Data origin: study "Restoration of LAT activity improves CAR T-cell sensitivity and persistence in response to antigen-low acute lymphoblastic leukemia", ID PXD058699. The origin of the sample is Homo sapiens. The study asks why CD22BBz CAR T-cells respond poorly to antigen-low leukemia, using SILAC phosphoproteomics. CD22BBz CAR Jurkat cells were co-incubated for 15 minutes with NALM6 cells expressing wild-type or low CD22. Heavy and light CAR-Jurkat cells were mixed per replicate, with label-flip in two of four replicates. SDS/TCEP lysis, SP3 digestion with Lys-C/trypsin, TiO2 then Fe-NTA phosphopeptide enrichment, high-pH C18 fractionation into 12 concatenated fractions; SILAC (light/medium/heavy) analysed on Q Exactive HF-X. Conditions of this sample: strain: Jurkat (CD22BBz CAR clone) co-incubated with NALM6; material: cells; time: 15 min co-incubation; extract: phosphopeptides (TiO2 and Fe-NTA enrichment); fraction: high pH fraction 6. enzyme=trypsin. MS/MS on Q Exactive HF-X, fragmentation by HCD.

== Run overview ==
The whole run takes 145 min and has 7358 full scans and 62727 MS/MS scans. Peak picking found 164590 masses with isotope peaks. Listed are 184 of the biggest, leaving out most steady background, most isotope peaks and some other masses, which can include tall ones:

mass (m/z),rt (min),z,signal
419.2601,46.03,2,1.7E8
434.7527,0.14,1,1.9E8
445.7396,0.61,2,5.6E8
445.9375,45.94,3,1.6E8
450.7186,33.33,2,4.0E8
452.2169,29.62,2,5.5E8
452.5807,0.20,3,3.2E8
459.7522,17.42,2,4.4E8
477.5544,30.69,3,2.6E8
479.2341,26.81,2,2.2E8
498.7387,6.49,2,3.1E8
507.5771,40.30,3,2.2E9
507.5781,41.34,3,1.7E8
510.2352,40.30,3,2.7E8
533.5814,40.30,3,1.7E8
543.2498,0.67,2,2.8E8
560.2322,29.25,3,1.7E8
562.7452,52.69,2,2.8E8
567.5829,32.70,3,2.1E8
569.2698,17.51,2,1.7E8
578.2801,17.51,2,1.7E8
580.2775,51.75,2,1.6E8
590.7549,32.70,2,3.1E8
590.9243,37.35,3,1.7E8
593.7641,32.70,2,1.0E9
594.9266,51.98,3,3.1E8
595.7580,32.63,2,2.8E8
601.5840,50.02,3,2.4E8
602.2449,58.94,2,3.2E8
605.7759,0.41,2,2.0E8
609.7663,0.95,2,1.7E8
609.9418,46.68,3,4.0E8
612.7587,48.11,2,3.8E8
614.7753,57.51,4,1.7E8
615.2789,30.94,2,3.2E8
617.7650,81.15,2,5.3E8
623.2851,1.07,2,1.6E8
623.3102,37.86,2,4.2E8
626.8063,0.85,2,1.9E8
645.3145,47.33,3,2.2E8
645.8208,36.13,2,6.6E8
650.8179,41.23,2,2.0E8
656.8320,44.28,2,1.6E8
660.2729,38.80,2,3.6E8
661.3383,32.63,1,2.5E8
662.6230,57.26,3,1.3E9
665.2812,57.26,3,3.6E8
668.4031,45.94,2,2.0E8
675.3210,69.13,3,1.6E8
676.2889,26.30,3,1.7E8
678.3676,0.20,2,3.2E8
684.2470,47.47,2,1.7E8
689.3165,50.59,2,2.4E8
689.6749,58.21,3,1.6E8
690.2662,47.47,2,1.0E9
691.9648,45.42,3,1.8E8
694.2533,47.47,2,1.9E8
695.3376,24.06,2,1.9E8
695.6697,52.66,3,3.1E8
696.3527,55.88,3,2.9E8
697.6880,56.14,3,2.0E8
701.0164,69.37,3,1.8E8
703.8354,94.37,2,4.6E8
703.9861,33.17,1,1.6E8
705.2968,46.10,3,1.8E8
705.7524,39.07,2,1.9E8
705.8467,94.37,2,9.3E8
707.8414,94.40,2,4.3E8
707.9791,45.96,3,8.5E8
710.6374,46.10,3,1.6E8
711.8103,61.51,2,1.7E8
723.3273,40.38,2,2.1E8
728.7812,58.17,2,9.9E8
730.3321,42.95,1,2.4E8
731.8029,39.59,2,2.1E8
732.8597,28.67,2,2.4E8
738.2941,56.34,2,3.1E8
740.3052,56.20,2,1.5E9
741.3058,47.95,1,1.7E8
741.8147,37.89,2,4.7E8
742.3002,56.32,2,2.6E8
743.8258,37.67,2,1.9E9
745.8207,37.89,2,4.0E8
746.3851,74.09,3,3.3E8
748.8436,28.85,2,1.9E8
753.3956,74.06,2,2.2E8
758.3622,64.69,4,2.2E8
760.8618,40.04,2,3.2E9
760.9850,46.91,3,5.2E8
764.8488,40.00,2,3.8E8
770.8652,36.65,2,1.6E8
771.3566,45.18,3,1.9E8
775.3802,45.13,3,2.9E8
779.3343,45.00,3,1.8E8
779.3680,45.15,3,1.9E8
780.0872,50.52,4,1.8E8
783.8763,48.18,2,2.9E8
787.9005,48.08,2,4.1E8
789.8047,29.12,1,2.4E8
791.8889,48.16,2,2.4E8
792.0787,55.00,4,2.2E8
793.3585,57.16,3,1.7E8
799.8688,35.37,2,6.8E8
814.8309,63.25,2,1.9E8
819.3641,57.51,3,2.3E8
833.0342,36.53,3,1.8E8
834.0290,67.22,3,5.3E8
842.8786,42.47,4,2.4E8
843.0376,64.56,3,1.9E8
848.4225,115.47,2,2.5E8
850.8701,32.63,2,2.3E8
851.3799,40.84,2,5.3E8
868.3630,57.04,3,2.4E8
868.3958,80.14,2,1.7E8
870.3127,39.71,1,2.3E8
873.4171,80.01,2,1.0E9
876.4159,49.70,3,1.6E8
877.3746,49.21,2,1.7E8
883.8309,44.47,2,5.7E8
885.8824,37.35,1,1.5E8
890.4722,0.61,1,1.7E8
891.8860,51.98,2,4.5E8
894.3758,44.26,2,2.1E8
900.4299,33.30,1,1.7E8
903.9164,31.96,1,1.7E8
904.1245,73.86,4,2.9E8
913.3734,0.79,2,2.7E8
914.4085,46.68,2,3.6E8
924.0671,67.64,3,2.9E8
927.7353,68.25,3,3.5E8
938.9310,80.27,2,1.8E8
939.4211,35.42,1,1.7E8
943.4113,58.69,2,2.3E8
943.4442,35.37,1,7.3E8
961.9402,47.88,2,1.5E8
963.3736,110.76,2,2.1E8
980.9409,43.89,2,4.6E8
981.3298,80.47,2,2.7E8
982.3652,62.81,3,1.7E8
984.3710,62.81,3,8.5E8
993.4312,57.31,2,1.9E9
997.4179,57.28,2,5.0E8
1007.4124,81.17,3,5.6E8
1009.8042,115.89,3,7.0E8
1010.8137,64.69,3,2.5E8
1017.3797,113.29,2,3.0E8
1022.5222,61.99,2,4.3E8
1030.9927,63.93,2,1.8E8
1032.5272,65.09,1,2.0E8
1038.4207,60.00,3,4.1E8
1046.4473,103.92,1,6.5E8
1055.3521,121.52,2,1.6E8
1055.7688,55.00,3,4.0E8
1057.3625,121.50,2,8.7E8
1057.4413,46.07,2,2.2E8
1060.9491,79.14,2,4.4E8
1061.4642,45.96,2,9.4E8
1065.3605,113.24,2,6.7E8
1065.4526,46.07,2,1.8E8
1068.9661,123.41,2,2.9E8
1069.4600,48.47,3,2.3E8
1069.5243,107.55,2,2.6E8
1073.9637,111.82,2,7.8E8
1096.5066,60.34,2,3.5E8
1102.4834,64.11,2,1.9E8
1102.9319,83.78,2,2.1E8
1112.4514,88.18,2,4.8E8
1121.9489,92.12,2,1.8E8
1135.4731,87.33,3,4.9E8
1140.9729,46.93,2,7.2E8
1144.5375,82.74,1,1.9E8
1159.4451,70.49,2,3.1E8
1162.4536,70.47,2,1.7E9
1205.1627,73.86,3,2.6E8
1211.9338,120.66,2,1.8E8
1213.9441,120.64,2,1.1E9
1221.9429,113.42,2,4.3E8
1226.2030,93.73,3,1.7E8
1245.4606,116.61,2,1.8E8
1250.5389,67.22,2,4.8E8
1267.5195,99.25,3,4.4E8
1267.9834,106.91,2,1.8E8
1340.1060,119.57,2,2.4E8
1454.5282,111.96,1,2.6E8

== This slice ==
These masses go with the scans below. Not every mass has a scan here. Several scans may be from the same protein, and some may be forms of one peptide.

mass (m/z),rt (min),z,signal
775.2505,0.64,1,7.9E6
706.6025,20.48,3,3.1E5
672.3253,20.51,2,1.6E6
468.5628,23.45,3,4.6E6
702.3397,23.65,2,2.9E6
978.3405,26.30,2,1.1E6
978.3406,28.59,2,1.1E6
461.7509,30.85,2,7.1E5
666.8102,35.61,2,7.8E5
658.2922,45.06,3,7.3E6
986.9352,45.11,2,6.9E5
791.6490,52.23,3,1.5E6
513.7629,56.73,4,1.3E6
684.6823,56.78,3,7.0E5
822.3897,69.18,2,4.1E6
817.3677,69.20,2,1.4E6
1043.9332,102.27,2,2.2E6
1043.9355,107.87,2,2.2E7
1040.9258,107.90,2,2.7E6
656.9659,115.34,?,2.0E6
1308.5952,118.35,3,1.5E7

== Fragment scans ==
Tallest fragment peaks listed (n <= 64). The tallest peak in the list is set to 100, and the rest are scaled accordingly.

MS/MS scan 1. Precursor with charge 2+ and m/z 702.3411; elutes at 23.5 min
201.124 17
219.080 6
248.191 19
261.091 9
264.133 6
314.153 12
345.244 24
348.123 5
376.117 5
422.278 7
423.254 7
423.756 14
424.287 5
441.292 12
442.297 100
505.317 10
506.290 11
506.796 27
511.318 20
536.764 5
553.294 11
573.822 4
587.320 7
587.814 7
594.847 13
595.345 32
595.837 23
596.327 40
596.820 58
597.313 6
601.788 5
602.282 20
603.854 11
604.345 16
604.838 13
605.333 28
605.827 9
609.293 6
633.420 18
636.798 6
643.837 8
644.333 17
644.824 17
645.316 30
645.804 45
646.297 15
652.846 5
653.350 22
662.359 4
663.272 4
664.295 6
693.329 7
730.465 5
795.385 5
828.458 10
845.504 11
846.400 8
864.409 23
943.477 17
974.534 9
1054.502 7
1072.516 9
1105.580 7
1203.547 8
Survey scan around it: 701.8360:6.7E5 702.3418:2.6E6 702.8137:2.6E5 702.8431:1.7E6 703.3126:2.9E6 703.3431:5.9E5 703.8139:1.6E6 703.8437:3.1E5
Interpretation: LSMEDSK(+4.03)S(+79.97)PPPK(+4.03)
Estimated probability: 99%
Protein: Regulation of nuclear pre-mRNA domain-containing protein 1B (RPRD1B, Q9NQG5)
Peaks accounted for:
m/z 248.191: y2
m/z 345.244: y3
m/z 442.297: y4
m/z 609.293: y5
m/z 828.458: y7
m/z 943.477: y8
m/z 1072.516: y9
m/z 536.764: y9^2
m/z 1203.547: y10
m/z 602.282: y10^2
m/z 645.804: y11^2
m/z 201.124: b2
m/z 663.272: b6
m/z 795.385: b7
m/z 424.287: y4-H2O
m/z 511.318: y5-H3PO4
m/z 730.465: y7-H3PO4
m/z 845.504: y8-H3PO4
m/z 423.254: y8-H3PO4^2
m/z 974.534: y9-H3PO4
m/z 1054.502: y9-H2O
m/z 1105.580: y10-H3PO4
m/z 553.294: y10-H3PO4^2
m/z 636.798: y11-H2O^2
m/z 314.153: b3-H2O
m/z 864.409: b8-H3PO4
m/z 653.350: precursor-H3PO4^2
m/z 693.329: precursor-H2O^2
m/z 219.080: internal SM
m/z 261.091: internal ME
m/z 348.123: internal SME
m/z 376.117: internal MED

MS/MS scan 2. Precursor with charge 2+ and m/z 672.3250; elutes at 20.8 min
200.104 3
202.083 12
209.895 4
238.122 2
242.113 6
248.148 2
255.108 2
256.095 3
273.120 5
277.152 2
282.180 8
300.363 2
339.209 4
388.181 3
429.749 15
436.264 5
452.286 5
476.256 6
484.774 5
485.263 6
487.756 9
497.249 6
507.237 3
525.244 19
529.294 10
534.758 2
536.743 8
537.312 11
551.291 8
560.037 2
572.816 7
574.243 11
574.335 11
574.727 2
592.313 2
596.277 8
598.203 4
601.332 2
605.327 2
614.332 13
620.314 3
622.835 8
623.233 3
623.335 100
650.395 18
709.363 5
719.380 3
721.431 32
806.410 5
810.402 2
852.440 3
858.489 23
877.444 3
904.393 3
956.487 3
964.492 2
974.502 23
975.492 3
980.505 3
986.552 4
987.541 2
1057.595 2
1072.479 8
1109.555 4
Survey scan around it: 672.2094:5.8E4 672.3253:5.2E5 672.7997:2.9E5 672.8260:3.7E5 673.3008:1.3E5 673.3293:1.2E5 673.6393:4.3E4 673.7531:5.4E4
Interpretation: TSAQHALTS(+79.97)VSR(+6.02)
Estimated probability: 60%
Not ruled out: TSAQHALTSVS(+79.97)R(+6.02) 35%
Protein: C-X-C chemokine receptor type 4 (CXCR4, P61073)
Fragments explained for the leading candidate:
m/z 388.181: b4
m/z 525.244: b5
m/z 596.277: b6
m/z 709.363: b7
m/z 810.402: b8
m/z 436.264: y4-H3PO4
m/z 537.312: y5-H3PO4
m/z 650.395: y6-H3PO4
m/z 721.431: y7-H3PO4
m/z 858.489: y8-H3PO4
m/z 429.749: y8-H3PO4^2
m/z 986.552: y9-H3PO4
m/z 1057.595: y10-H3PO4
m/z 529.294: y10-H3PO4^2
m/z 572.816: y11-H3PO4^2
m/z 242.113: b3-H2O
m/z 507.237: b5-H2O
m/z 497.249: a5
m/z 623.335: precursor-H3PO4^2
m/z 200.104: internal AQ

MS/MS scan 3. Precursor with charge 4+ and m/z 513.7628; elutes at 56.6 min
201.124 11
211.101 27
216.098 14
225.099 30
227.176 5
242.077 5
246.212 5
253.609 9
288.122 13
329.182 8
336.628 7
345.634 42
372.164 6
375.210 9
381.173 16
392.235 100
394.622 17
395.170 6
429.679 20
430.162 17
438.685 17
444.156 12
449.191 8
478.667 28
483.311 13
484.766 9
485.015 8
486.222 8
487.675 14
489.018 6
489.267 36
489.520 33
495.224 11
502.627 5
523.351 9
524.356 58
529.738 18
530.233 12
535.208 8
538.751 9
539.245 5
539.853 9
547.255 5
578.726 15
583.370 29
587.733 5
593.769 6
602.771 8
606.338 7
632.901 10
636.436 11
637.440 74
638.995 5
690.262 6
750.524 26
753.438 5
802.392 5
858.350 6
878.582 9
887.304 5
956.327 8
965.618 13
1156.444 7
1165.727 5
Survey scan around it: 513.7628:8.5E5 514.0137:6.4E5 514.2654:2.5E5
Interpretation: HSSHGS(+79.97)DVSLSQILK(+4.03)PNR(+6.02)
Estimated probability: 95%
Protein: A-kinase anchor protein 13 (AKAP13, Q12802)
Peaks accounted for:
m/z 392.235: y3
m/z 524.356: y4
m/z 637.440: y5
m/z 750.524: y6
m/z 878.582: y7
m/z 965.618: y8
m/z 483.311: y8^2
m/z 539.853: y9^2
m/z 1165.727: y10
m/z 583.370: y10^2
m/z 632.901: y11^2
m/z 638.995: y17^3
m/z 225.099: b2
m/z 449.191: b4
m/z 253.609: b5^2
m/z 394.622: b7^2
m/z 887.304: b8
m/z 444.156: b8^2
m/z 487.675: b9^2
m/z 587.733: b11^2
m/z 375.210: y3-NH3
m/z 753.438: y14-H3PO4^2
m/z 288.122: b6-H3PO4^2
m/z 690.262: b7-H3PO4
m/z 345.634: b7-H3PO4^2
m/z 395.170: b8-H3PO4^2
m/z 956.327: b9-H2O
m/z 438.685: b9-H3PO4^2
m/z 478.667: b9-H2O^2
m/z 495.224: b10-H3PO4^2
m/z 535.208: b10-H2O^2
m/z 1156.444: b11-H2O
m/z 578.726: b11-H2O^2
m/z 602.771: b12-H3PO4^2
m/z 489.267: precursor-H3PO4^4
m/z 201.124: internal SL
m/z 216.098: internal SQ
m/z 227.176: internal IL
m/z 246.212: internal LK(+4.03)
m/z 329.182: internal LSQ
m/z 489.520: precursor-H3PO4^4 isotope

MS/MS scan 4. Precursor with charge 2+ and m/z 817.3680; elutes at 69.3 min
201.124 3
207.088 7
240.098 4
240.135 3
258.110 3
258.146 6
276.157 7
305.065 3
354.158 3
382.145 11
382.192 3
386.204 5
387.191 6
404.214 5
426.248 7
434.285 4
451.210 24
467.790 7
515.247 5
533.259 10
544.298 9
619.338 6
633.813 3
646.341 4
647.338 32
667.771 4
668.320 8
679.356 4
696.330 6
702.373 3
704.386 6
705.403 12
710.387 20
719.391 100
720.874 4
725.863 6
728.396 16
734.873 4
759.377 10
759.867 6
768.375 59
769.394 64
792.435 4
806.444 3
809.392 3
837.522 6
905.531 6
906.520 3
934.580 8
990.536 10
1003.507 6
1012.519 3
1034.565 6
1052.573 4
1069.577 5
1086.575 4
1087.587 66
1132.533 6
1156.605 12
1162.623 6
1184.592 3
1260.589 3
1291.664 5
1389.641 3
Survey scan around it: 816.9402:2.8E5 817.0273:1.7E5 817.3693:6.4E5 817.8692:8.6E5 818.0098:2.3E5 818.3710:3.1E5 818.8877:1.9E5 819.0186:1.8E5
Interpretation: SLS(+79.97)RPSS(+79.97)LIEQEK
Estimated probability: 60%
Not ruled out: SLS(+79.97)RPS(+79.97)SLIEQEK 35%
Protein: A-kinase anchor protein 13 (AKAP13, Q12802)
Fragments explained for the leading candidate:
m/z 276.157: y2
m/z 404.214: y3
m/z 533.259: y4
m/z 646.341: y5
m/z 633.813: y10^2
m/z 201.124: b2
m/z 258.146: y2-H2O
m/z 386.204: y3-H2O
m/z 387.191: y3-NH3
m/z 515.247: y4-H2O
m/z 1012.519: y9-H3PO4
m/z 668.320: y11-H3PO4^2
m/z 426.248: b4-H3PO4
m/z 1003.507: b9-H3PO4
m/z 1132.533: b10-H3PO4
m/z 1260.589: b11-H3PO4
m/z 1389.641: b12-H3PO4
m/z 768.375: precursor-H3PO4^2

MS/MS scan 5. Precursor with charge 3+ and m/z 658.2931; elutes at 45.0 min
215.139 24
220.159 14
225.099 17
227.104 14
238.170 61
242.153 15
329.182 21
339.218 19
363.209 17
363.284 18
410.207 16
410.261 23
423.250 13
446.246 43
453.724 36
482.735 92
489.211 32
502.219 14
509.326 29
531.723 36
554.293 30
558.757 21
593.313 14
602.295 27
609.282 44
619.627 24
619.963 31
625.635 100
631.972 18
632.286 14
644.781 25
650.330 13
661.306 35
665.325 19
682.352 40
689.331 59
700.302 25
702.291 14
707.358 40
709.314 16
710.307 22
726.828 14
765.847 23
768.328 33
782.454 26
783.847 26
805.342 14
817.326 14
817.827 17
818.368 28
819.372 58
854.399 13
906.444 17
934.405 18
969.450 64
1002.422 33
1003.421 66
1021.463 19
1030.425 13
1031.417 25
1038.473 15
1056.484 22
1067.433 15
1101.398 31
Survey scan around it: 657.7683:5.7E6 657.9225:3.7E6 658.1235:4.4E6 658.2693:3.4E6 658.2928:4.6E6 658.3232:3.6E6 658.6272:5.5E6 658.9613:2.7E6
Interpretation: R(+6.02)AET(+79.97)FGGFDSHQMNASK(+4.03)
Estimated probability: 99%
Protein: A-kinase anchor protein 13 (AKAP13, Q12802)
Peaks accounted for:
m/z 238.170: y2
m/z 423.250: y4
m/z 554.293: y5
m/z 682.352: y6
m/z 410.207: y7^2
m/z 906.444: y8
m/z 453.724: y8^2
m/z 1021.463: y9
m/z 363.209: b3
m/z 805.342: b7
m/z 1067.433: b9
m/z 220.159: y2-H2O
m/z 665.325: y6-NH3
m/z 446.246: b4-H3PO4
m/z 593.313: b5-H3PO4
m/z 650.330: b6-H3PO4
m/z 707.358: b7-H3PO4
m/z 934.405: b8-H2O
m/z 969.450: b9-H3PO4
m/z 1056.484: b10-H3PO4
m/z 661.306: b12-H3PO4^2
m/z 726.828: b13-H3PO4^2
m/z 783.847: b14-H3PO4^2
m/z 819.372: b15-H3PO4^2
m/z 625.635: precursor-H3PO4^3
m/z 225.099: internal SH

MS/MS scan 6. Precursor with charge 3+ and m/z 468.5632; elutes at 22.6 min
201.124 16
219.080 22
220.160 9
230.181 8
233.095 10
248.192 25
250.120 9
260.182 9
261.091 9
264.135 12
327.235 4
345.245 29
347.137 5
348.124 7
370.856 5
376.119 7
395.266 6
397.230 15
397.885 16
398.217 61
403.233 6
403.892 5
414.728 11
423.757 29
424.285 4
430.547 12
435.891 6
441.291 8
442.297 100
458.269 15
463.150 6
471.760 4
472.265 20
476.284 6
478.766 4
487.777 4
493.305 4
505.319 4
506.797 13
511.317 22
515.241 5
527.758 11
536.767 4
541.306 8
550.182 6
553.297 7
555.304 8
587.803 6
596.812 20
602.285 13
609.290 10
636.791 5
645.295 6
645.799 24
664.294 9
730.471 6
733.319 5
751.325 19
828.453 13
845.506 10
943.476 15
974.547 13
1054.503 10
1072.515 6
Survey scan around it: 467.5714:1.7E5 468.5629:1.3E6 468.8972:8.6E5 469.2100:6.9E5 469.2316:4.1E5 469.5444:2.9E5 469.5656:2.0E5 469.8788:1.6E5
Same neutral mass as scan 1, in a different charge state. The peaks in common include scan 1's y4, y5, y7, y8, y9, y9^2, y10^2 and y11^2.
Interpretation: LSMEDSK(+4.03)S(+79.97)PPPK(+4.03)
Estimated probability: 98%
Protein: Regulation of nuclear pre-mRNA domain-containing protein 1B (RPRD1B, Q9NQG5)
Peaks accounted for:
m/z 248.192: y2
m/z 345.245: y3
m/z 442.297: y4
m/z 609.290: y5
m/z 828.453: y7
m/z 414.728: y7^2
m/z 943.476: y8
m/z 1072.515: y9
m/z 536.767: y9^2
m/z 602.285: y10^2
m/z 645.799: y11^2
m/z 201.124: b2
m/z 230.181: y2-H2O
m/z 327.235: y3-H2O
m/z 424.285: y4-H2O
m/z 511.317: y5-H3PO4
m/z 730.471: y7-H3PO4
m/z 845.506: y8-H3PO4
m/z 974.547: y9-H3PO4
m/z 1054.503: y9-H2O
m/z 487.777: y9-H3PO4^2
m/z 527.758: y9-H2O^2
m/z 553.297: y10-H3PO4^2
m/z 596.812: y11-H3PO4^2
m/z 636.791: y11-H2O^2
m/z 219.080: internal SM
m/z 220.160: internal SK(+4.03)
m/z 233.095: internal ME-CO
m/z 261.091: internal ME
m/z 348.124: internal SME
m/z 376.119: internal MED
m/z 463.150: internal SMED

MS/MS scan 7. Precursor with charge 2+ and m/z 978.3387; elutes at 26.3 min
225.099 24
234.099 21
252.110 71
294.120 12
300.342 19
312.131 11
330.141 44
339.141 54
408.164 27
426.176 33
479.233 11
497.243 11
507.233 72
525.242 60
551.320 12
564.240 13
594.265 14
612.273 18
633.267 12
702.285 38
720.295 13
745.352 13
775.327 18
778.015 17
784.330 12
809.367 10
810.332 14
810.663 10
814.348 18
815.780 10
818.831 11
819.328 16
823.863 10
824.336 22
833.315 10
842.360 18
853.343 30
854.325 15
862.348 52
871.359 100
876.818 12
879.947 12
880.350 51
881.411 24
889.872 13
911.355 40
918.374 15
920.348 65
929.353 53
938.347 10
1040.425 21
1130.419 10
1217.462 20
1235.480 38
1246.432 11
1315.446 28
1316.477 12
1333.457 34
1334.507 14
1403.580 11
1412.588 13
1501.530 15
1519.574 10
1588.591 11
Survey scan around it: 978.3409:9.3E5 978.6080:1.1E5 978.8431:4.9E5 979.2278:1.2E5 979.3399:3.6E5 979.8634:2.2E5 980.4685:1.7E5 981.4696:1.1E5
Interpretation: GGHSSVSTES(+79.97)ESS(+79.97)SFHSS
Estimated probability: 65%
Not ruled out: GGHSSVSTES(+79.97)ES(+79.97)SSFHSS 25%
Protein: C-X-C chemokine receptor type 4 (CXCR4, P61073)
Fragments explained for the leading candidate:
m/z 330.141: y3
m/z 564.240: y5
m/z 252.110: b3
m/z 339.141: b4
m/z 426.176: b5
m/z 525.242: b6
m/z 612.273: b7
m/z 842.360: b9
m/z 312.131: y3-H2O
m/z 633.267: y6-H3PO4
m/z 720.295: y7-H3PO4
m/z 1246.432: y11-H3PO4
m/z 1333.457: y12-H3PO4
m/z 1519.574: y14-H3PO4
m/z 234.099: b3-H2O
m/z 408.164: b5-H2O
m/z 507.233: b6-H2O
m/z 594.265: b7-H2O
m/z 1040.425: b11-H3PO4
m/z 833.315: b16-H3PO4^2
m/z 876.818: b17-H3PO4^2
m/z 929.353: precursor-H3PO4^2
m/z 225.099: internal HS

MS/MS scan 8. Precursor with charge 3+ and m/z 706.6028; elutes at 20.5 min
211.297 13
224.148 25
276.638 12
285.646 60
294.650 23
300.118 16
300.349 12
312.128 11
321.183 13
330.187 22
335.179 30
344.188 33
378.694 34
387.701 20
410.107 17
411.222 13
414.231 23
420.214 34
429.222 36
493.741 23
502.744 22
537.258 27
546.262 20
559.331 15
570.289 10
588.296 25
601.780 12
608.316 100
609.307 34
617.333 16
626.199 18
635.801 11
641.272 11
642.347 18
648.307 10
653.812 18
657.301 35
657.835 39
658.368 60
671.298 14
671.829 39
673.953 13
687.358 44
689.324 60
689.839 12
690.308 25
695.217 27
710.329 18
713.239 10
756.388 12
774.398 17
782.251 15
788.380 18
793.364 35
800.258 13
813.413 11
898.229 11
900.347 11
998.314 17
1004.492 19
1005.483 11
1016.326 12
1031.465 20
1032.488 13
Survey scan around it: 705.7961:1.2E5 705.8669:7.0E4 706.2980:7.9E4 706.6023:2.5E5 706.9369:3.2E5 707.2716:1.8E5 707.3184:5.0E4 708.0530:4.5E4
Interpretation: R(+6.02)GGHSSVSTESESSS(+79.97)FHS(+79.97)S
Estimated probability: 25%
Not ruled out: R(+6.02)GGHSSVSTESESSS(+79.97)FHSS(+79.97) 25%; R(+6.02)GGHSSVSTESESS(+79.97)SFHS(+79.97)S 10%; R(+6.02)GGHSSVSTESESS(+79.97)SFHSS(+79.97) 10%; another sequence or form 30%
Protein: C-X-C chemokine receptor type 4 (CXCR4, P61073), if the peptide is right
Fragments explained for the leading candidate:
m/z 410.107: y3
m/z 898.229: y7
m/z 414.231: b4
m/z 588.296: b6
m/z 294.650: b6^2
m/z 687.358: b7
m/z 344.188: b7^2
m/z 774.398: b8
m/z 387.701: b8^2
m/z 1004.492: b10
m/z 502.744: b10^2
m/z 546.262: b11^2
m/z 312.128: y3-H3PO4
m/z 626.199: y5-H3PO4
m/z 713.239: y6-H3PO4
m/z 800.258: y7-H3PO4
m/z 1016.326: y9-H3PO4
m/z 570.289: b6-H2O
m/z 285.646: b6-H2O^2
m/z 335.179: b7-H2O^2
m/z 756.388: b8-H2O
m/z 378.694: b8-H2O^2
m/z 429.222: b9-H2O^2
m/z 493.741: b10-H2O^2
m/z 537.258: b11-H2O^2
m/z 601.780: b12-H2O^2
m/z 673.953: precursor-H3PO4^3

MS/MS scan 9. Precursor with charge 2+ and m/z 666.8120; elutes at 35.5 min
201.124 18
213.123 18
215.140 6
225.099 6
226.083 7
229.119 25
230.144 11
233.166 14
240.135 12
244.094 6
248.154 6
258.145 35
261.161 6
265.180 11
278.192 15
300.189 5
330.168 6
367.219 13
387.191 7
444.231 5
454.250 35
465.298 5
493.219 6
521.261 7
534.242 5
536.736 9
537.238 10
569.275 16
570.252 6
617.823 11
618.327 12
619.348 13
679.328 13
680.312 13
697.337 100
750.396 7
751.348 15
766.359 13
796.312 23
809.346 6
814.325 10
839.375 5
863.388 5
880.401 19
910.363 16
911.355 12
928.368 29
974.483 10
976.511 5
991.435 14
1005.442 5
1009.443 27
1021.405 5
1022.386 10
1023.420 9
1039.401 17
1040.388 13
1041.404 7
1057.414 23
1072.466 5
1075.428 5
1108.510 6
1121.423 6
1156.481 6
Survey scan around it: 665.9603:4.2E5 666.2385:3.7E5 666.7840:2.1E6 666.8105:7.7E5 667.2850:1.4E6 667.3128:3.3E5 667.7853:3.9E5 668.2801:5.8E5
Interpretation: FLSHS(+79.97)TDSLNK(+4.03)
Estimated probability: 70%
Not ruled out: FLSHST(+79.97)DSLNK(+4.03) 15%; another sequence or form 15%
Protein: A-kinase anchor protein 13 (AKAP13, Q12802)
Fragments explained for the leading candidate:
m/z 265.180: y2
m/z 465.298: y4
m/z 493.219: y8^2
m/z 1072.466: y9
m/z 536.736: y9^2
m/z 261.161: b2
m/z 248.154: y2-NH3
m/z 750.396: y7-H3PO4
m/z 444.231: y8-H3PO4^2
m/z 974.483: y9-H3PO4
m/z 233.166: a2
m/z 617.823: precursor-H3PO4^2
m/z 537.238: y9^2 isotope
m/z 618.327: precursor-H3PO4^2 isotope

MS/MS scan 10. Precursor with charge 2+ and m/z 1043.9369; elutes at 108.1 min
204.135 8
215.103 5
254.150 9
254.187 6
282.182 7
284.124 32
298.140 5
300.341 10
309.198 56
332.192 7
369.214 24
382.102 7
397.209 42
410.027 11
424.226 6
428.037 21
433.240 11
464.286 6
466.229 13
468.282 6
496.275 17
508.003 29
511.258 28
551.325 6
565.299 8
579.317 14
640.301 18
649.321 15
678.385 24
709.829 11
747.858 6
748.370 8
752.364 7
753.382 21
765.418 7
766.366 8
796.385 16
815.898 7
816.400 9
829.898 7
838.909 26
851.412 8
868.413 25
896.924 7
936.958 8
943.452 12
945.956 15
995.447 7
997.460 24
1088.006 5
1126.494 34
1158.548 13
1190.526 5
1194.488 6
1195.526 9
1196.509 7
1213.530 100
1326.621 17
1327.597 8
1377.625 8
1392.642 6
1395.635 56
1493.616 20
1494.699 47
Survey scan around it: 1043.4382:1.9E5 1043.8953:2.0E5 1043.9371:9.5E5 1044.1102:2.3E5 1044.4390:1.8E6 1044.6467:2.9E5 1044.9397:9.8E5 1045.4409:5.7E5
Interpretation: VDS(+79.97)LVS(+79.97)LSEEDLESDQR(+6.02)
Estimated probability: 99%
Protein: A-kinase anchor protein 13 (AKAP13, Q12802)
Peaks accounted for:
m/z 309.198: y2
m/z 424.226: y3
m/z 511.258: y4
m/z 640.301: y5
m/z 753.382: y6
m/z 868.413: y7
m/z 997.460: y8
m/z 1126.494: y9
m/z 1213.530: y10
m/z 1326.621: y11
m/z 1493.616: y12
m/z 215.103: b2
m/z 382.102: b3
m/z 1195.526: y10-H2O
m/z 1196.509: y10-NH3
m/z 1395.635: y12-H3PO4
m/z 1494.699: y13-H3PO4
m/z 747.858: y13-H3PO4^2
m/z 284.124: b3-H3PO4
m/z 397.209: b4-H3PO4
m/z 496.275: b5-H3PO4

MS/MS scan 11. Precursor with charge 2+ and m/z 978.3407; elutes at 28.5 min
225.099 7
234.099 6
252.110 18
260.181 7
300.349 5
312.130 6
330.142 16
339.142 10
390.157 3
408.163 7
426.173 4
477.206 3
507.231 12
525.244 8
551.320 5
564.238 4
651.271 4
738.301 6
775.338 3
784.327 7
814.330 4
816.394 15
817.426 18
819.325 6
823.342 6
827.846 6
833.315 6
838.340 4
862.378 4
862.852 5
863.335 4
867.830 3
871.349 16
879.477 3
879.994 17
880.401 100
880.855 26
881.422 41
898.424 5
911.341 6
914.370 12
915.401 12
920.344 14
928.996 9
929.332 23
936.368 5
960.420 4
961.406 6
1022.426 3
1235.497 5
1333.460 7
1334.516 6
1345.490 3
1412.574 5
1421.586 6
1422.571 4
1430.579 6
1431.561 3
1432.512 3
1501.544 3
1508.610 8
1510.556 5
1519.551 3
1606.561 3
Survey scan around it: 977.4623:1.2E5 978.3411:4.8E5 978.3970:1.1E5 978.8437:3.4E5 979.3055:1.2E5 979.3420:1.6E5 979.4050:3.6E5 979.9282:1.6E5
Interpretation: GGHSSVS(+79.97)TES(+79.97)ESSSFHSS
Estimated probability: 60%
Not ruled out: GGHSSVST(+79.97)ES(+79.97)ESSSFHSS 25%; GGHSSVS(+79.97)T(+79.97)ESESSSFHSS 5%
Protein: C-X-C chemokine receptor type 4 (CXCR4, P61073)
Fragments explained for the leading candidate:
m/z 330.142: y3
m/z 477.206: y4
m/z 564.238: y5
m/z 651.271: y6
m/z 738.301: y7
m/z 252.110: b3
m/z 339.142: b4
m/z 426.173: b5
m/z 525.244: b6
m/z 312.130: y3-H2O
m/z 936.368: y9-H3PO4
m/z 1333.460: y12-H3PO4
m/z 1432.512: y13-H3PO4
m/z 1519.551: y14-H3PO4
m/z 1606.561: y15-H3PO4
m/z 234.099: b3-H2O
m/z 408.163: b5-H2O
m/z 507.231: b6-H2O
m/z 833.315: b16-H3PO4^2
m/z 929.332: precursor-H3PO4^2

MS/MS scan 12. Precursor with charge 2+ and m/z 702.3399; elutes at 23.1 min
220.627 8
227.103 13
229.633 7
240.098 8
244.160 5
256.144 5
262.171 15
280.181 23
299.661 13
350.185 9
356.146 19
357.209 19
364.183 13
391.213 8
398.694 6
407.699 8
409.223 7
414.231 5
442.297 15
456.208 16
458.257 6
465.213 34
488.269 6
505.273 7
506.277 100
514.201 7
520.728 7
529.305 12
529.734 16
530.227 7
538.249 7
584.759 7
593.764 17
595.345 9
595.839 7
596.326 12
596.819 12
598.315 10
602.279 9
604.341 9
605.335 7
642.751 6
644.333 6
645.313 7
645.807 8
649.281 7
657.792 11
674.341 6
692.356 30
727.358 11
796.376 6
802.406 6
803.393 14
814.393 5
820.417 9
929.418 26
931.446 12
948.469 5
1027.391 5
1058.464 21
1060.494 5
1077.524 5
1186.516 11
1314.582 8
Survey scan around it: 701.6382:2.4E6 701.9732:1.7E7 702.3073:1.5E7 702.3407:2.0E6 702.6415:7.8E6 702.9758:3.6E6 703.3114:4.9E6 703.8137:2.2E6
Interpretation: LSMEDSK(+4.03)S(+79.97)PPPK(+4.03)
Estimated probability: 35%
Not ruled out: LSMEDS(+79.97)K(+4.03)SPPPK(+4.03) 10%; another sequence or form 55%
Protein: Regulation of nuclear pre-mRNA domain-containing protein 1B (RPRD1B, Q9NQG5), if the peptide is right
Fragments explained for the leading candidate:
m/z 442.297: y4
m/z 602.279: y10^2
m/z 645.807: y11^2
m/z 530.227: b9^2
m/z 1186.516: y10-NH3
m/z 593.764: y10-NH3^2
m/z 596.819: y11-H3PO4^2

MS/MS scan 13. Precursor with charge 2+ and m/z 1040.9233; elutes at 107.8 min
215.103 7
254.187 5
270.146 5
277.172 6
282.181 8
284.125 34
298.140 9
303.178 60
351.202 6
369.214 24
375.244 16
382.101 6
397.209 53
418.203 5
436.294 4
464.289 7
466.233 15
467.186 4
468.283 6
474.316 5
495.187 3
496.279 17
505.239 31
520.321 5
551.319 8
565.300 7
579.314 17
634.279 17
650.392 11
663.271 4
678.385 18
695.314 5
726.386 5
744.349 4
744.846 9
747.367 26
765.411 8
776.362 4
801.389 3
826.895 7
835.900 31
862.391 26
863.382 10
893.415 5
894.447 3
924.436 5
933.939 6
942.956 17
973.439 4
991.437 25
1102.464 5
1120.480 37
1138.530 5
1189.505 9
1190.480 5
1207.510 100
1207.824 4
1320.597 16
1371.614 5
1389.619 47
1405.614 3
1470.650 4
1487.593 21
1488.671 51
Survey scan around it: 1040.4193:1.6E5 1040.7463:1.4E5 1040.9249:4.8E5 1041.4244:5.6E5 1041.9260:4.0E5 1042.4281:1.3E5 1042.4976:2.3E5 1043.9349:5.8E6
Compared with scan 10, the neutral mass is about 6.03 Da lighter. Recurring here: scan 10's b2 and b3. Moved by the same mass: that scan's y2 to 303.178, y3 to 418.203, y4 to 505.239, y5 to 634.279, y6 to 747.367.
Interpretation: VDS(+79.97)LVS(+79.97)LSEEDLESDQR
Estimated probability: 99%
Protein: A-kinase anchor protein 13 (AKAP13, Q12802)
Peaks accounted for:
m/z 303.178: y2
m/z 418.203: y3
m/z 505.239: y4
m/z 634.279: y5
m/z 747.367: y6
m/z 862.391: y7
m/z 991.437: y8
m/z 1120.480: y9
m/z 1207.510: y10
m/z 1320.597: y11
m/z 1487.593: y12
m/z 215.103: b2
m/z 382.101: b3
m/z 495.187: b4
m/z 1102.464: y9-H2O
m/z 1189.505: y10-H2O
m/z 1190.480: y10-NH3
m/z 1389.619: y12-H3PO4
m/z 695.314: y12-H3PO4^2
m/z 1488.671: y13-H3PO4
m/z 744.846: y13-H3PO4^2
m/z 801.389: y14-H3PO4^2
m/z 284.125: b3-H3PO4
m/z 397.209: b4-H3PO4
m/z 496.279: b5-H3PO4
m/z 663.271: b6-H3PO4
m/z 776.362: b7-H3PO4

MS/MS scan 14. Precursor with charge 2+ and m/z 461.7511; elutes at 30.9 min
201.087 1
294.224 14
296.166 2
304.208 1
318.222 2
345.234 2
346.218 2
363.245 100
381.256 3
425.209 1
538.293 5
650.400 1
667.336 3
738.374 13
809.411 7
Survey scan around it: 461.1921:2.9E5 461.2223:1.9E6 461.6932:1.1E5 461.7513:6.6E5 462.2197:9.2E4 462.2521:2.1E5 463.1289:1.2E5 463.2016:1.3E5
Interpretation: LAAELEDR(+6.02)
Estimated probability: 99%
Protein: Regulation of nuclear pre-mRNA domain-containing protein 1B (RPRD1B, Q9NQG5)
Peaks accounted for:
m/z 296.166: y2
m/z 425.209: y3
m/z 538.293: y4
m/z 667.336: y5
m/z 738.374: y6
m/z 809.411: y7

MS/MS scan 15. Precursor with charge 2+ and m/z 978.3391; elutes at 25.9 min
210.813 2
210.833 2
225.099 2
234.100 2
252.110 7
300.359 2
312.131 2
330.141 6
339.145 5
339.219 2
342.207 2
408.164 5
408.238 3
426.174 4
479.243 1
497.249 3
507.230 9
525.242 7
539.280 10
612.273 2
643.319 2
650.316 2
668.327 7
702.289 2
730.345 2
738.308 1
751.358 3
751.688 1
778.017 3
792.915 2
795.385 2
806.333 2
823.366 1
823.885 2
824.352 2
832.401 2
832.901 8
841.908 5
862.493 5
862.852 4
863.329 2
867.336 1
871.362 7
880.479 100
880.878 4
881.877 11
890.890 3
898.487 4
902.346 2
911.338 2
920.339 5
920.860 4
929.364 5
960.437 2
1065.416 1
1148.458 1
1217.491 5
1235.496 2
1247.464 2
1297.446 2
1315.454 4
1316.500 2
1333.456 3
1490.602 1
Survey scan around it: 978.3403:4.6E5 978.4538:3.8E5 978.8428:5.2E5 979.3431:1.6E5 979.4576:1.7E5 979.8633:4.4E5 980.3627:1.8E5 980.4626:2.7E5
Interpretation: GGHSSVST(+79.97)ES(+79.97)ESSSFHSS
Estimated probability: 75%
Not ruled out: GGHSSVS(+79.97)TES(+79.97)ESSSFHSS 10%; another sequence or form 15%
Protein: C-X-C chemokine receptor type 4 (CXCR4, P61073)
Fragments explained for the leading candidate:
m/z 330.141: y3
m/z 738.308: y7
m/z 252.110: b3
m/z 339.145: b4
m/z 426.174: b5
m/z 525.242: b6
m/z 612.273: b7
m/z 312.131: y3-H2O
m/z 1065.416: y10-H3PO4
m/z 1333.456: y12-H3PO4
m/z 234.100: b3-H2O
m/z 408.164: b5-H2O
m/z 507.230: b6-H2O
m/z 824.352: b9-H3PO4
m/z 497.249: a6

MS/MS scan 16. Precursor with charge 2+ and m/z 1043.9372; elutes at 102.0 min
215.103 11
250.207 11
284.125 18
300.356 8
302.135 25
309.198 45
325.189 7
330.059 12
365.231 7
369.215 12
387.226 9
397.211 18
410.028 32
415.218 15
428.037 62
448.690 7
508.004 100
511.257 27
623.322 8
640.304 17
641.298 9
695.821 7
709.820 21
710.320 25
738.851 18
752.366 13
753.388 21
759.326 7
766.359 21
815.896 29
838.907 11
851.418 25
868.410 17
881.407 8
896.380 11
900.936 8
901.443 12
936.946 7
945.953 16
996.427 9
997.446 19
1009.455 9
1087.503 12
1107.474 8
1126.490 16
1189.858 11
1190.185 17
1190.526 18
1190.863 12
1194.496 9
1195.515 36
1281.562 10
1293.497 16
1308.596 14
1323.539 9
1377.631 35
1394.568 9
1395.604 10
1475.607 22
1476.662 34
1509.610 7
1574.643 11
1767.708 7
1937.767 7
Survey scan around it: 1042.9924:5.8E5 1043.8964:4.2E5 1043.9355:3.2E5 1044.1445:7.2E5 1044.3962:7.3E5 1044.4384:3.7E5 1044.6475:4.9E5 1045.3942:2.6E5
The same precursor as scan 10, but 6 min earlier. A modification may sit on another residue here, which would move the fragments between the two sites. Recurring here: that scan's b2, y2, y4, y5, y6, y7, y8 and y9.
Interpretation: VDSLVS(+79.97)LS(+79.97)EEDLESDQR(+6.02)
Estimated probability: 99%
Protein: A-kinase anchor protein 13 (AKAP13, Q12802)
Peaks accounted for:
m/z 309.198: y2
m/z 511.257: y4
m/z 640.304: y5
m/z 753.388: y6
m/z 868.410: y7
m/z 997.446: y8
m/z 1126.490: y9
m/z 1293.497: y10
m/z 215.103: b2
m/z 302.135: b3
m/z 415.218: b4
m/z 1195.515: y10-H3PO4
m/z 1308.596: y11-H3PO4
m/z 1475.607: y12-H3PO4
m/z 1767.708: y14-H2O
m/z 284.125: b3-H2O
m/z 397.211: b4-H2O
m/z 387.226: a4

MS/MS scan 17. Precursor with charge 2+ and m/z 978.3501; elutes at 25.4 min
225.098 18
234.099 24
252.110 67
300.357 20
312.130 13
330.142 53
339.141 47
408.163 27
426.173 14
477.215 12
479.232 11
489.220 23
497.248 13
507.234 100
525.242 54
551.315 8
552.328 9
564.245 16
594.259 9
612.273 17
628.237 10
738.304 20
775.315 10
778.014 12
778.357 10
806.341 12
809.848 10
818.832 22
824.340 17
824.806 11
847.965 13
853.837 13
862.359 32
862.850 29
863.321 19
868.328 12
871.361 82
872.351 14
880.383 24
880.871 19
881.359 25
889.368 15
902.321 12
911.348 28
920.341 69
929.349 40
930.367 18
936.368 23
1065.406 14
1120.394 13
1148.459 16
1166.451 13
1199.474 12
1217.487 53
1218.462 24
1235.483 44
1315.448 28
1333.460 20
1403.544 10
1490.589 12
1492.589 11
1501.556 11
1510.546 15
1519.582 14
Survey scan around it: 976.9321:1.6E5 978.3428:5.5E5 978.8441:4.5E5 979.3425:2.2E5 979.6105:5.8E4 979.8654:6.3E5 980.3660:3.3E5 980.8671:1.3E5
Interpretation: GGHSSVST(+79.97)ES(+79.97)ESSSFHSS
Estimated probability: 45%
Not ruled out: GGHSSVS(+79.97)TES(+79.97)ESSSFHSS 40%; another sequence or form 15%
Protein: C-X-C chemokine receptor type 4 (CXCR4, P61073)
Fragments explained for the leading candidate:
m/z 330.142: y3
m/z 477.215: y4
m/z 564.245: y5
m/z 738.304: y7
m/z 252.110: b3
m/z 339.141: b4
m/z 426.173: b5
m/z 525.242: b6
m/z 612.273: b7
m/z 312.130: y3-H2O
m/z 936.368: y9-H3PO4
m/z 1065.406: y10-H3PO4
m/z 1333.460: y12-H3PO4
m/z 234.099: b3-H2O
m/z 408.163: b5-H2O
m/z 507.234: b6-H2O
m/z 594.259: b7-H2O
m/z 1120.394: b11-H3PO4
m/z 497.248: a6
m/z 929.349: precursor-H3PO4^2
m/z 225.098: internal HS

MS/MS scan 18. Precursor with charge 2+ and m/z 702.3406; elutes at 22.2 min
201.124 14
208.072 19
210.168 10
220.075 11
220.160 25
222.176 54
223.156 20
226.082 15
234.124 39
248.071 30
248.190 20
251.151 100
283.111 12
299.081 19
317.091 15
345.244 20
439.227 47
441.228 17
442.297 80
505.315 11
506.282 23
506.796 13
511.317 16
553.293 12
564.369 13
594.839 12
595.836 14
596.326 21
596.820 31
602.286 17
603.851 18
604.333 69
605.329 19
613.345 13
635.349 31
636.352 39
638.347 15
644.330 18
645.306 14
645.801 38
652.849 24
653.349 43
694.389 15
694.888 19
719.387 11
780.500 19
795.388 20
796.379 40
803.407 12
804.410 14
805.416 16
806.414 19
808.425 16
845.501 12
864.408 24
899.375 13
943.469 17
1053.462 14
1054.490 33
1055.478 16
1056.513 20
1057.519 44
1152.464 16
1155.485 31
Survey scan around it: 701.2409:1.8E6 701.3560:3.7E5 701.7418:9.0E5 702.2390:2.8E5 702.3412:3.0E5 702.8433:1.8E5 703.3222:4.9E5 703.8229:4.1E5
The same precursor as scan 1. Recurring here: scan 1's b2, b7, y2, y3, y4, y8, y10^2 and y11^2.
Interpretation: LSMEDSK(+4.03)S(+79.97)PPPK(+4.03)
Estimated probability: 98%
Protein: Regulation of nuclear pre-mRNA domain-containing protein 1B (RPRD1B, Q9NQG5)
Peaks accounted for:
m/z 248.190: y2
m/z 345.244: y3
m/z 442.297: y4
m/z 943.469: y8
m/z 602.286: y10^2
m/z 645.801: y11^2
m/z 201.124: b2
m/z 795.388: b7
m/z 511.317: y5-H3PO4
m/z 845.501: y8-H3PO4
m/z 1055.478: y9-NH3
m/z 553.293: y10-H3PO4^2
m/z 596.820: y11-H3PO4^2
m/z 864.408: b8-H3PO4
m/z 653.349: precursor-H3PO4^2

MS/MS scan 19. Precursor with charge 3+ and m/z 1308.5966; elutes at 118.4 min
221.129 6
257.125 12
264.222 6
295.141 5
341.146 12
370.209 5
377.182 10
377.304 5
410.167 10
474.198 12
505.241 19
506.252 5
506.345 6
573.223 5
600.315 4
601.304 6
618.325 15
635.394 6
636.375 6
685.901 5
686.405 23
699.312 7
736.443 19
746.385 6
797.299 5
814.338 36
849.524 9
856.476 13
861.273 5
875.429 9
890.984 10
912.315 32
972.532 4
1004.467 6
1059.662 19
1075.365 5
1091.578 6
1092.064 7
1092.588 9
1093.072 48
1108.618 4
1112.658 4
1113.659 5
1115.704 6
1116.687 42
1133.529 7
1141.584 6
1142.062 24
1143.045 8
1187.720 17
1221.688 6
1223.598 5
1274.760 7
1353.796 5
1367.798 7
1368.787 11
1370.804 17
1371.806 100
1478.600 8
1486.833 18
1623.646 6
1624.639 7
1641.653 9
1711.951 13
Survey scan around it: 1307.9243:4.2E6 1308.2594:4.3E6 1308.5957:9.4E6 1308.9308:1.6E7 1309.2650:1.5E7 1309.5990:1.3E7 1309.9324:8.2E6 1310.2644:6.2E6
Interpretation: TFQQIQEEEDDDYPGSYS(+79.97)PQDPSAGPLLTEELIK(+4.03)
Estimated probability: 95%
Not ruled out: TFQQIQEEEDDDYPGS(+79.97)YSPQDPSAGPLLTEELIK(+4.03) 5%
Protein: Regulation of nuclear pre-mRNA domain-containing protein 1B (RPRD1B, Q9NQG5)
Fragments explained for the leading candidate:
m/z 264.222: y2
m/z 377.304: y3
m/z 506.345: y4
m/z 635.394: y5
m/z 736.443: y6
m/z 849.524: y7
m/z 1059.662: y9
m/z 1116.687: y10
m/z 1187.720: y11
m/z 1274.760: y12
m/z 1371.806: y13
m/z 686.405: y13^2
m/z 1486.833: y14
m/z 1711.951: y16
m/z 856.476: y16^2
m/z 1142.062: y21^2
m/z 1223.598: y22^2
m/z 377.182: b3
m/z 505.241: b4
m/z 618.325: b5
m/z 746.385: b6
m/z 875.429: b7
m/z 1004.467: b8
m/z 1478.600: b12
m/z 1641.653: b13
m/z 1353.796: y13-H2O
m/z 890.984: y17-H3PO4^2
m/z 1093.072: y21-H3PO4^2
m/z 600.315: b5-H2O
m/z 601.304: b5-NH3
m/z 1623.646: b13-H2O
m/z 1624.639: b13-NH3
m/z 221.129: a2
m/z 257.125: internal QQ
m/z 341.146: internal PQD
m/z 370.209: internal QQI

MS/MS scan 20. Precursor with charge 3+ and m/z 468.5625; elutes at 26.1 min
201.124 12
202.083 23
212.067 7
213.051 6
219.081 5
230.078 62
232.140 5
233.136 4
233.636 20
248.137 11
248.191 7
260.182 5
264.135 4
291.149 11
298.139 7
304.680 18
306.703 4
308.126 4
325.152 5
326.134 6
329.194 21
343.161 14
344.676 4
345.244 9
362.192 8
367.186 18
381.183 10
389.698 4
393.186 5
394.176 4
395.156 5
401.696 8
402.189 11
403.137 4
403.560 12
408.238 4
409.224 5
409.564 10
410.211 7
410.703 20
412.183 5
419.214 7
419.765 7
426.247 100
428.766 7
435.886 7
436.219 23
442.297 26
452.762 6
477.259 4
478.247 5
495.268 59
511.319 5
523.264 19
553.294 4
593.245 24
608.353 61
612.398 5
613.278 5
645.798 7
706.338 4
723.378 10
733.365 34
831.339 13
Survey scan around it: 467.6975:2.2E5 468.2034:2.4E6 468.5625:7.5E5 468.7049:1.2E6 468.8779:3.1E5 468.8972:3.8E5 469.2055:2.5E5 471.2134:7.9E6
Interpretation: LSMEDSK(+4.03)S(+79.97)PPPK(+4.03)
Estimated probability: 45%
Not ruled out: LSMEDS(+79.97)K(+4.03)SPPPK(+4.03) 5%; another sequence or form 50%
Protein: Regulation of nuclear pre-mRNA domain-containing protein 1B (RPRD1B, Q9NQG5), if the peptide is right
Fragments explained for the leading candidate:
m/z 248.191: y2
m/z 345.244: y3
m/z 442.297: y4
m/z 645.798: y11^2
m/z 201.124: b2
m/z 511.319: y5-H3PO4
m/z 553.294: y10-H3PO4^2

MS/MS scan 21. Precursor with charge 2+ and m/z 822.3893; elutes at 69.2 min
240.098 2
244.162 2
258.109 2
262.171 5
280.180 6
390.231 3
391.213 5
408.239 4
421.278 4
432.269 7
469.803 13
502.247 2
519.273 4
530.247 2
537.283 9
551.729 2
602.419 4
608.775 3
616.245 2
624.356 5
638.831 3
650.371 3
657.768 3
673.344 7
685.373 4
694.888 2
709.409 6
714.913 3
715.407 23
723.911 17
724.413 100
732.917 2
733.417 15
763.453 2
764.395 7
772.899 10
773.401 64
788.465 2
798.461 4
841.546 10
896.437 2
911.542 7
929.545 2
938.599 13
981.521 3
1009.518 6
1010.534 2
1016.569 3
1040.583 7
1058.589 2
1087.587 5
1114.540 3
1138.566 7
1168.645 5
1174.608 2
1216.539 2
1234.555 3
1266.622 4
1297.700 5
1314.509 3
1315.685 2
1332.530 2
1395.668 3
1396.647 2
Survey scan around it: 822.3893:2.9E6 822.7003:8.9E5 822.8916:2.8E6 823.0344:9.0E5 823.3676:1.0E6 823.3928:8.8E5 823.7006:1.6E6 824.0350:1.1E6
Interpretation: SLS(+79.97)R(+6.02)PSS(+79.97)LIEQEK(+4.03)
Estimated probability: 55%
Not ruled out: SLS(+79.97)R(+6.02)PS(+79.97)SLIEQEK(+4.03) 35%; S(+79.97)LSR(+6.02)PSS(+79.97)LIEQEK(+4.03) 5%
Protein: A-kinase anchor protein 13 (AKAP13, Q12802)
Fragments explained for the leading candidate:
m/z 280.180: y2
m/z 408.239: y3
m/z 537.283: y4
m/z 650.371: y5
m/z 763.453: y6
m/z 1114.540: y9
m/z 638.831: y10^2
m/z 530.247: b4
m/z 262.171: y2-H2O
m/z 390.231: y3-H2O
m/z 391.213: y3-NH3
m/z 519.273: y4-H2O
m/z 1016.569: y9-H3PO4
m/z 673.344: y11-H3PO4^2
m/z 432.269: b4-H3PO4
m/z 896.437: b8-H3PO4
m/z 1009.518: b9-H3PO4
m/z 1138.566: b10-H3PO4
m/z 1266.622: b11-H3PO4
m/z 1395.668: b12-H3PO4
m/z 502.247: a4
m/z 773.401: precursor-H3PO4^2

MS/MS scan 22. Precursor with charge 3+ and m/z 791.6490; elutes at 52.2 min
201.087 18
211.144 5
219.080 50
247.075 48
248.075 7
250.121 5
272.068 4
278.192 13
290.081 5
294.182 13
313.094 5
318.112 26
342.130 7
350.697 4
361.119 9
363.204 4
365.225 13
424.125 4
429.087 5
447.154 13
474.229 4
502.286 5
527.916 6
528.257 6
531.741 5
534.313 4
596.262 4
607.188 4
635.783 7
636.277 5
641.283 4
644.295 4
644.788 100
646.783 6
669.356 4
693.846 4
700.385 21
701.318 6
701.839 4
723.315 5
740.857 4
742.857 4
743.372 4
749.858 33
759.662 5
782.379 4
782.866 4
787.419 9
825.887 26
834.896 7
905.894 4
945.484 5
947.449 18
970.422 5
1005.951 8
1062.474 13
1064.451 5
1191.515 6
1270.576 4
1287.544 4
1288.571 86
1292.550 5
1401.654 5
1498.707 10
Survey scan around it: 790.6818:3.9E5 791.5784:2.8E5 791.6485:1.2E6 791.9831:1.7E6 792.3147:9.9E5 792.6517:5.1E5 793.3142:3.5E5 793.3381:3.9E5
Interpretation: DMAEC(+57.02)ST(+79.97)PLPEDC(+57.02)SPTHSPR(+6.02)
Estimated probability: 55%
Not ruled out: DMAEC(+57.02)S(+79.97)TPLPEDC(+57.02)SPTHSPR(+6.02) 40%
Protein: A-kinase anchor protein 13 (AKAP13, Q12802)
Fragments explained for the leading candidate:
m/z 278.192: y2
m/z 365.225: y3
m/z 502.286: y4
m/z 700.385: y6
m/z 350.697: y6^2
m/z 787.419: y7
m/z 947.449: y8
m/z 474.229: y8^2
m/z 1062.474: y9
m/z 531.741: y9^2
m/z 1191.515: y10
m/z 596.262: y10^2
m/z 1288.571: y11
m/z 644.788: y11^2
m/z 1401.654: y12
m/z 1498.707: y13
m/z 749.858: y13^2
m/z 247.075: b2
m/z 318.112: b3
m/z 447.154: b4
m/z 607.188: b5
m/z 635.783: y11-H2O^2
m/z 636.277: y11-NH3^2
m/z 740.857: y13-H2O^2
m/z 834.896: y15-H3PO4^2
m/z 219.080: a2
m/z 201.087: internal AE
m/z 211.144: internal PL
m/z 272.068: internal EC(+57.02)-H2O
m/z 290.081: internal EC(+57.02)
m/z 342.130: internal PED
m/z 361.119: internal AEC(+57.02)
m/z 429.087: internal C(+57.02)ST(+79.97)

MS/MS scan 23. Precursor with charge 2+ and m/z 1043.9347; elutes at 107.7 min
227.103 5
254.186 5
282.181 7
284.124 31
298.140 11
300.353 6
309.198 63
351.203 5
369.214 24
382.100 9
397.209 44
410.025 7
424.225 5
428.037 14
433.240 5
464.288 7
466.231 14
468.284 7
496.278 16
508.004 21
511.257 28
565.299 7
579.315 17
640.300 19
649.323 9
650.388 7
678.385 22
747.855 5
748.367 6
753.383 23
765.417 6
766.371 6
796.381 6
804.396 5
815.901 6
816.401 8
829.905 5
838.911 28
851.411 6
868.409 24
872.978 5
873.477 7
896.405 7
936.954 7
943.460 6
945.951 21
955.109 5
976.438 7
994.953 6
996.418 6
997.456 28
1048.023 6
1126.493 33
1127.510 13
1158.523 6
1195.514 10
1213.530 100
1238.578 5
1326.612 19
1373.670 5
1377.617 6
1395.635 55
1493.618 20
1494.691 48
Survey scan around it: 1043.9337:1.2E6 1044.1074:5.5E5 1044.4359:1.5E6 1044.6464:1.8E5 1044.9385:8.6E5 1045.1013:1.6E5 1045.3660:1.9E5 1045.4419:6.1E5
The same precursor as scan 10 and at about the same time. Shared peaks include that scan's y5, y6, y7, y8, y9, y10, y11 and y12.
Interpretation: VDS(+79.97)LVS(+79.97)LSEEDLESDQR(+6.02)
Estimated probability: 99%
Protein: A-kinase anchor protein 13 (AKAP13, Q12802)
Peaks accounted for:
m/z 309.198: y2
m/z 424.225: y3
m/z 511.257: y4
m/z 640.300: y5
m/z 753.383: y6
m/z 868.409: y7
m/z 997.456: y8
m/z 1126.493: y9
m/z 1213.530: y10
m/z 1326.612: y11
m/z 1493.618: y12
m/z 382.100: b3
m/z 1195.514: y10-H2O
m/z 1395.635: y12-H3PO4
m/z 1494.691: y13-H3PO4
m/z 747.855: y13-H3PO4^2
m/z 804.396: y14-H3PO4^2
m/z 284.124: b3-H3PO4
m/z 397.209: b4-H3PO4
m/z 496.278: b5-H3PO4
m/z 994.953: precursor-H3PO4^2

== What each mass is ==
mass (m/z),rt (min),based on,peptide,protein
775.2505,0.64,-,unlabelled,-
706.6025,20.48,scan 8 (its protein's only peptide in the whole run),R(+6.02)GGHSSVSTESESSS(+79.97)FHS(+79.97)S (only a guess),"CXCR4, if the peptide is right (rests on one peptide)"
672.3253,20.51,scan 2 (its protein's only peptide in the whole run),TSAQHALTS(+79.97)VSR(+6.02) (site uncertain),CXCR4 (rests on one peptide)
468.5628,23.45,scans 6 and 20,LSMEDSK(+4.03)S(+79.97)PPPK(+4.03),RPRD1B
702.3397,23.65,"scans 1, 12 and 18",LSMEDSK(+4.03)S(+79.97)PPPK(+4.03),RPRD1B
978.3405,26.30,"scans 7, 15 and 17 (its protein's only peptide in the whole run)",GGHSSVST(+79.97)ES(+79.97)ESSSFHSS (site uncertain),CXCR4 (rests on one peptide)
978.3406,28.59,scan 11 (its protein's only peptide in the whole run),GGHSSVS(+79.97)TES(+79.97)ESSSFHSS (site uncertain),CXCR4 (rests on one peptide)
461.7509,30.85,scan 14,LAAELEDR(+6.02),RPRD1B
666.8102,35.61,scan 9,FLSHS(+79.97)TDSLNK(+4.03) (site uncertain),AKAP13
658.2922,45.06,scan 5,R(+6.02)AET(+79.97)FGGFDSHQMNASK(+4.03),AKAP13
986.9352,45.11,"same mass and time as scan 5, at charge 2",R(+6.02)AET(+79.97)FGGFDSHQMNASK(+4.03),AKAP13
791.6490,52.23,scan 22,DMAEC(+57.02)ST(+79.97)PLPEDC(+57.02)SPTHSPR(+6.02) (site uncertain),AKAP13
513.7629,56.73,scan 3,HSSHGS(+79.97)DVSLSQILK(+4.03)PNR(+6.02),AKAP13
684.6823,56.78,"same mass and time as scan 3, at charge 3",HSSHGS(+79.97)DVSLSQILK(+4.03)PNR(+6.02),AKAP13
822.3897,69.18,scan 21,SLS(+79.97)R(+6.02)PSS(+79.97)LIEQEK(+4.03) (site uncertain),AKAP13
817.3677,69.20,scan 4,SLS(+79.97)RPSS(+79.97)LIEQEK (site uncertain),AKAP13
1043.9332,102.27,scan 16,VDSLVS(+79.97)LS(+79.97)EEDLESDQR(+6.02),AKAP13
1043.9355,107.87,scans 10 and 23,VDS(+79.97)LVS(+79.97)LSEEDLESDQR(+6.02),AKAP13
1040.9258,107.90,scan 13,VDS(+79.97)LVS(+79.97)LSEEDLESDQR,AKAP13
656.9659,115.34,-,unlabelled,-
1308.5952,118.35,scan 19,TFQQIQEEEDDDYPGSYS(+79.97)PQDPSAGPLLTEELIK(+4.03) (site uncertain),RPRD1B

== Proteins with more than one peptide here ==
- Scans 1, 6, 14, 18 and 19: 3 peptides of Regulation of nuclear pre-mRNA domain-containing protein 1B (RPRD1B, Q9NQG5). These scans cover residues 127-138, 149-182 and 244-251 of its 326 residues. Scans 12 and 20 may belong here too.
- Scans 2, 7, 11, 15 and 17: 2 peptides of C-X-C chemokine receptor type 4 (CXCR4, P61073). These scans cover residues 311-322 and 335-352 of its 352 residues. Scan 8 may belong here too.
- Scans 3, 4, 5, 9, 10, 13, 16, 21, 22 and 23: 6 peptides of A-kinase anchor protein 13 (AKAP13, Q12802). These scans cover residues 1484-1501, 1640-1656, 1925-1935, 2385-2404, 2464-2480 and 2561-2573 of its 2813 residues.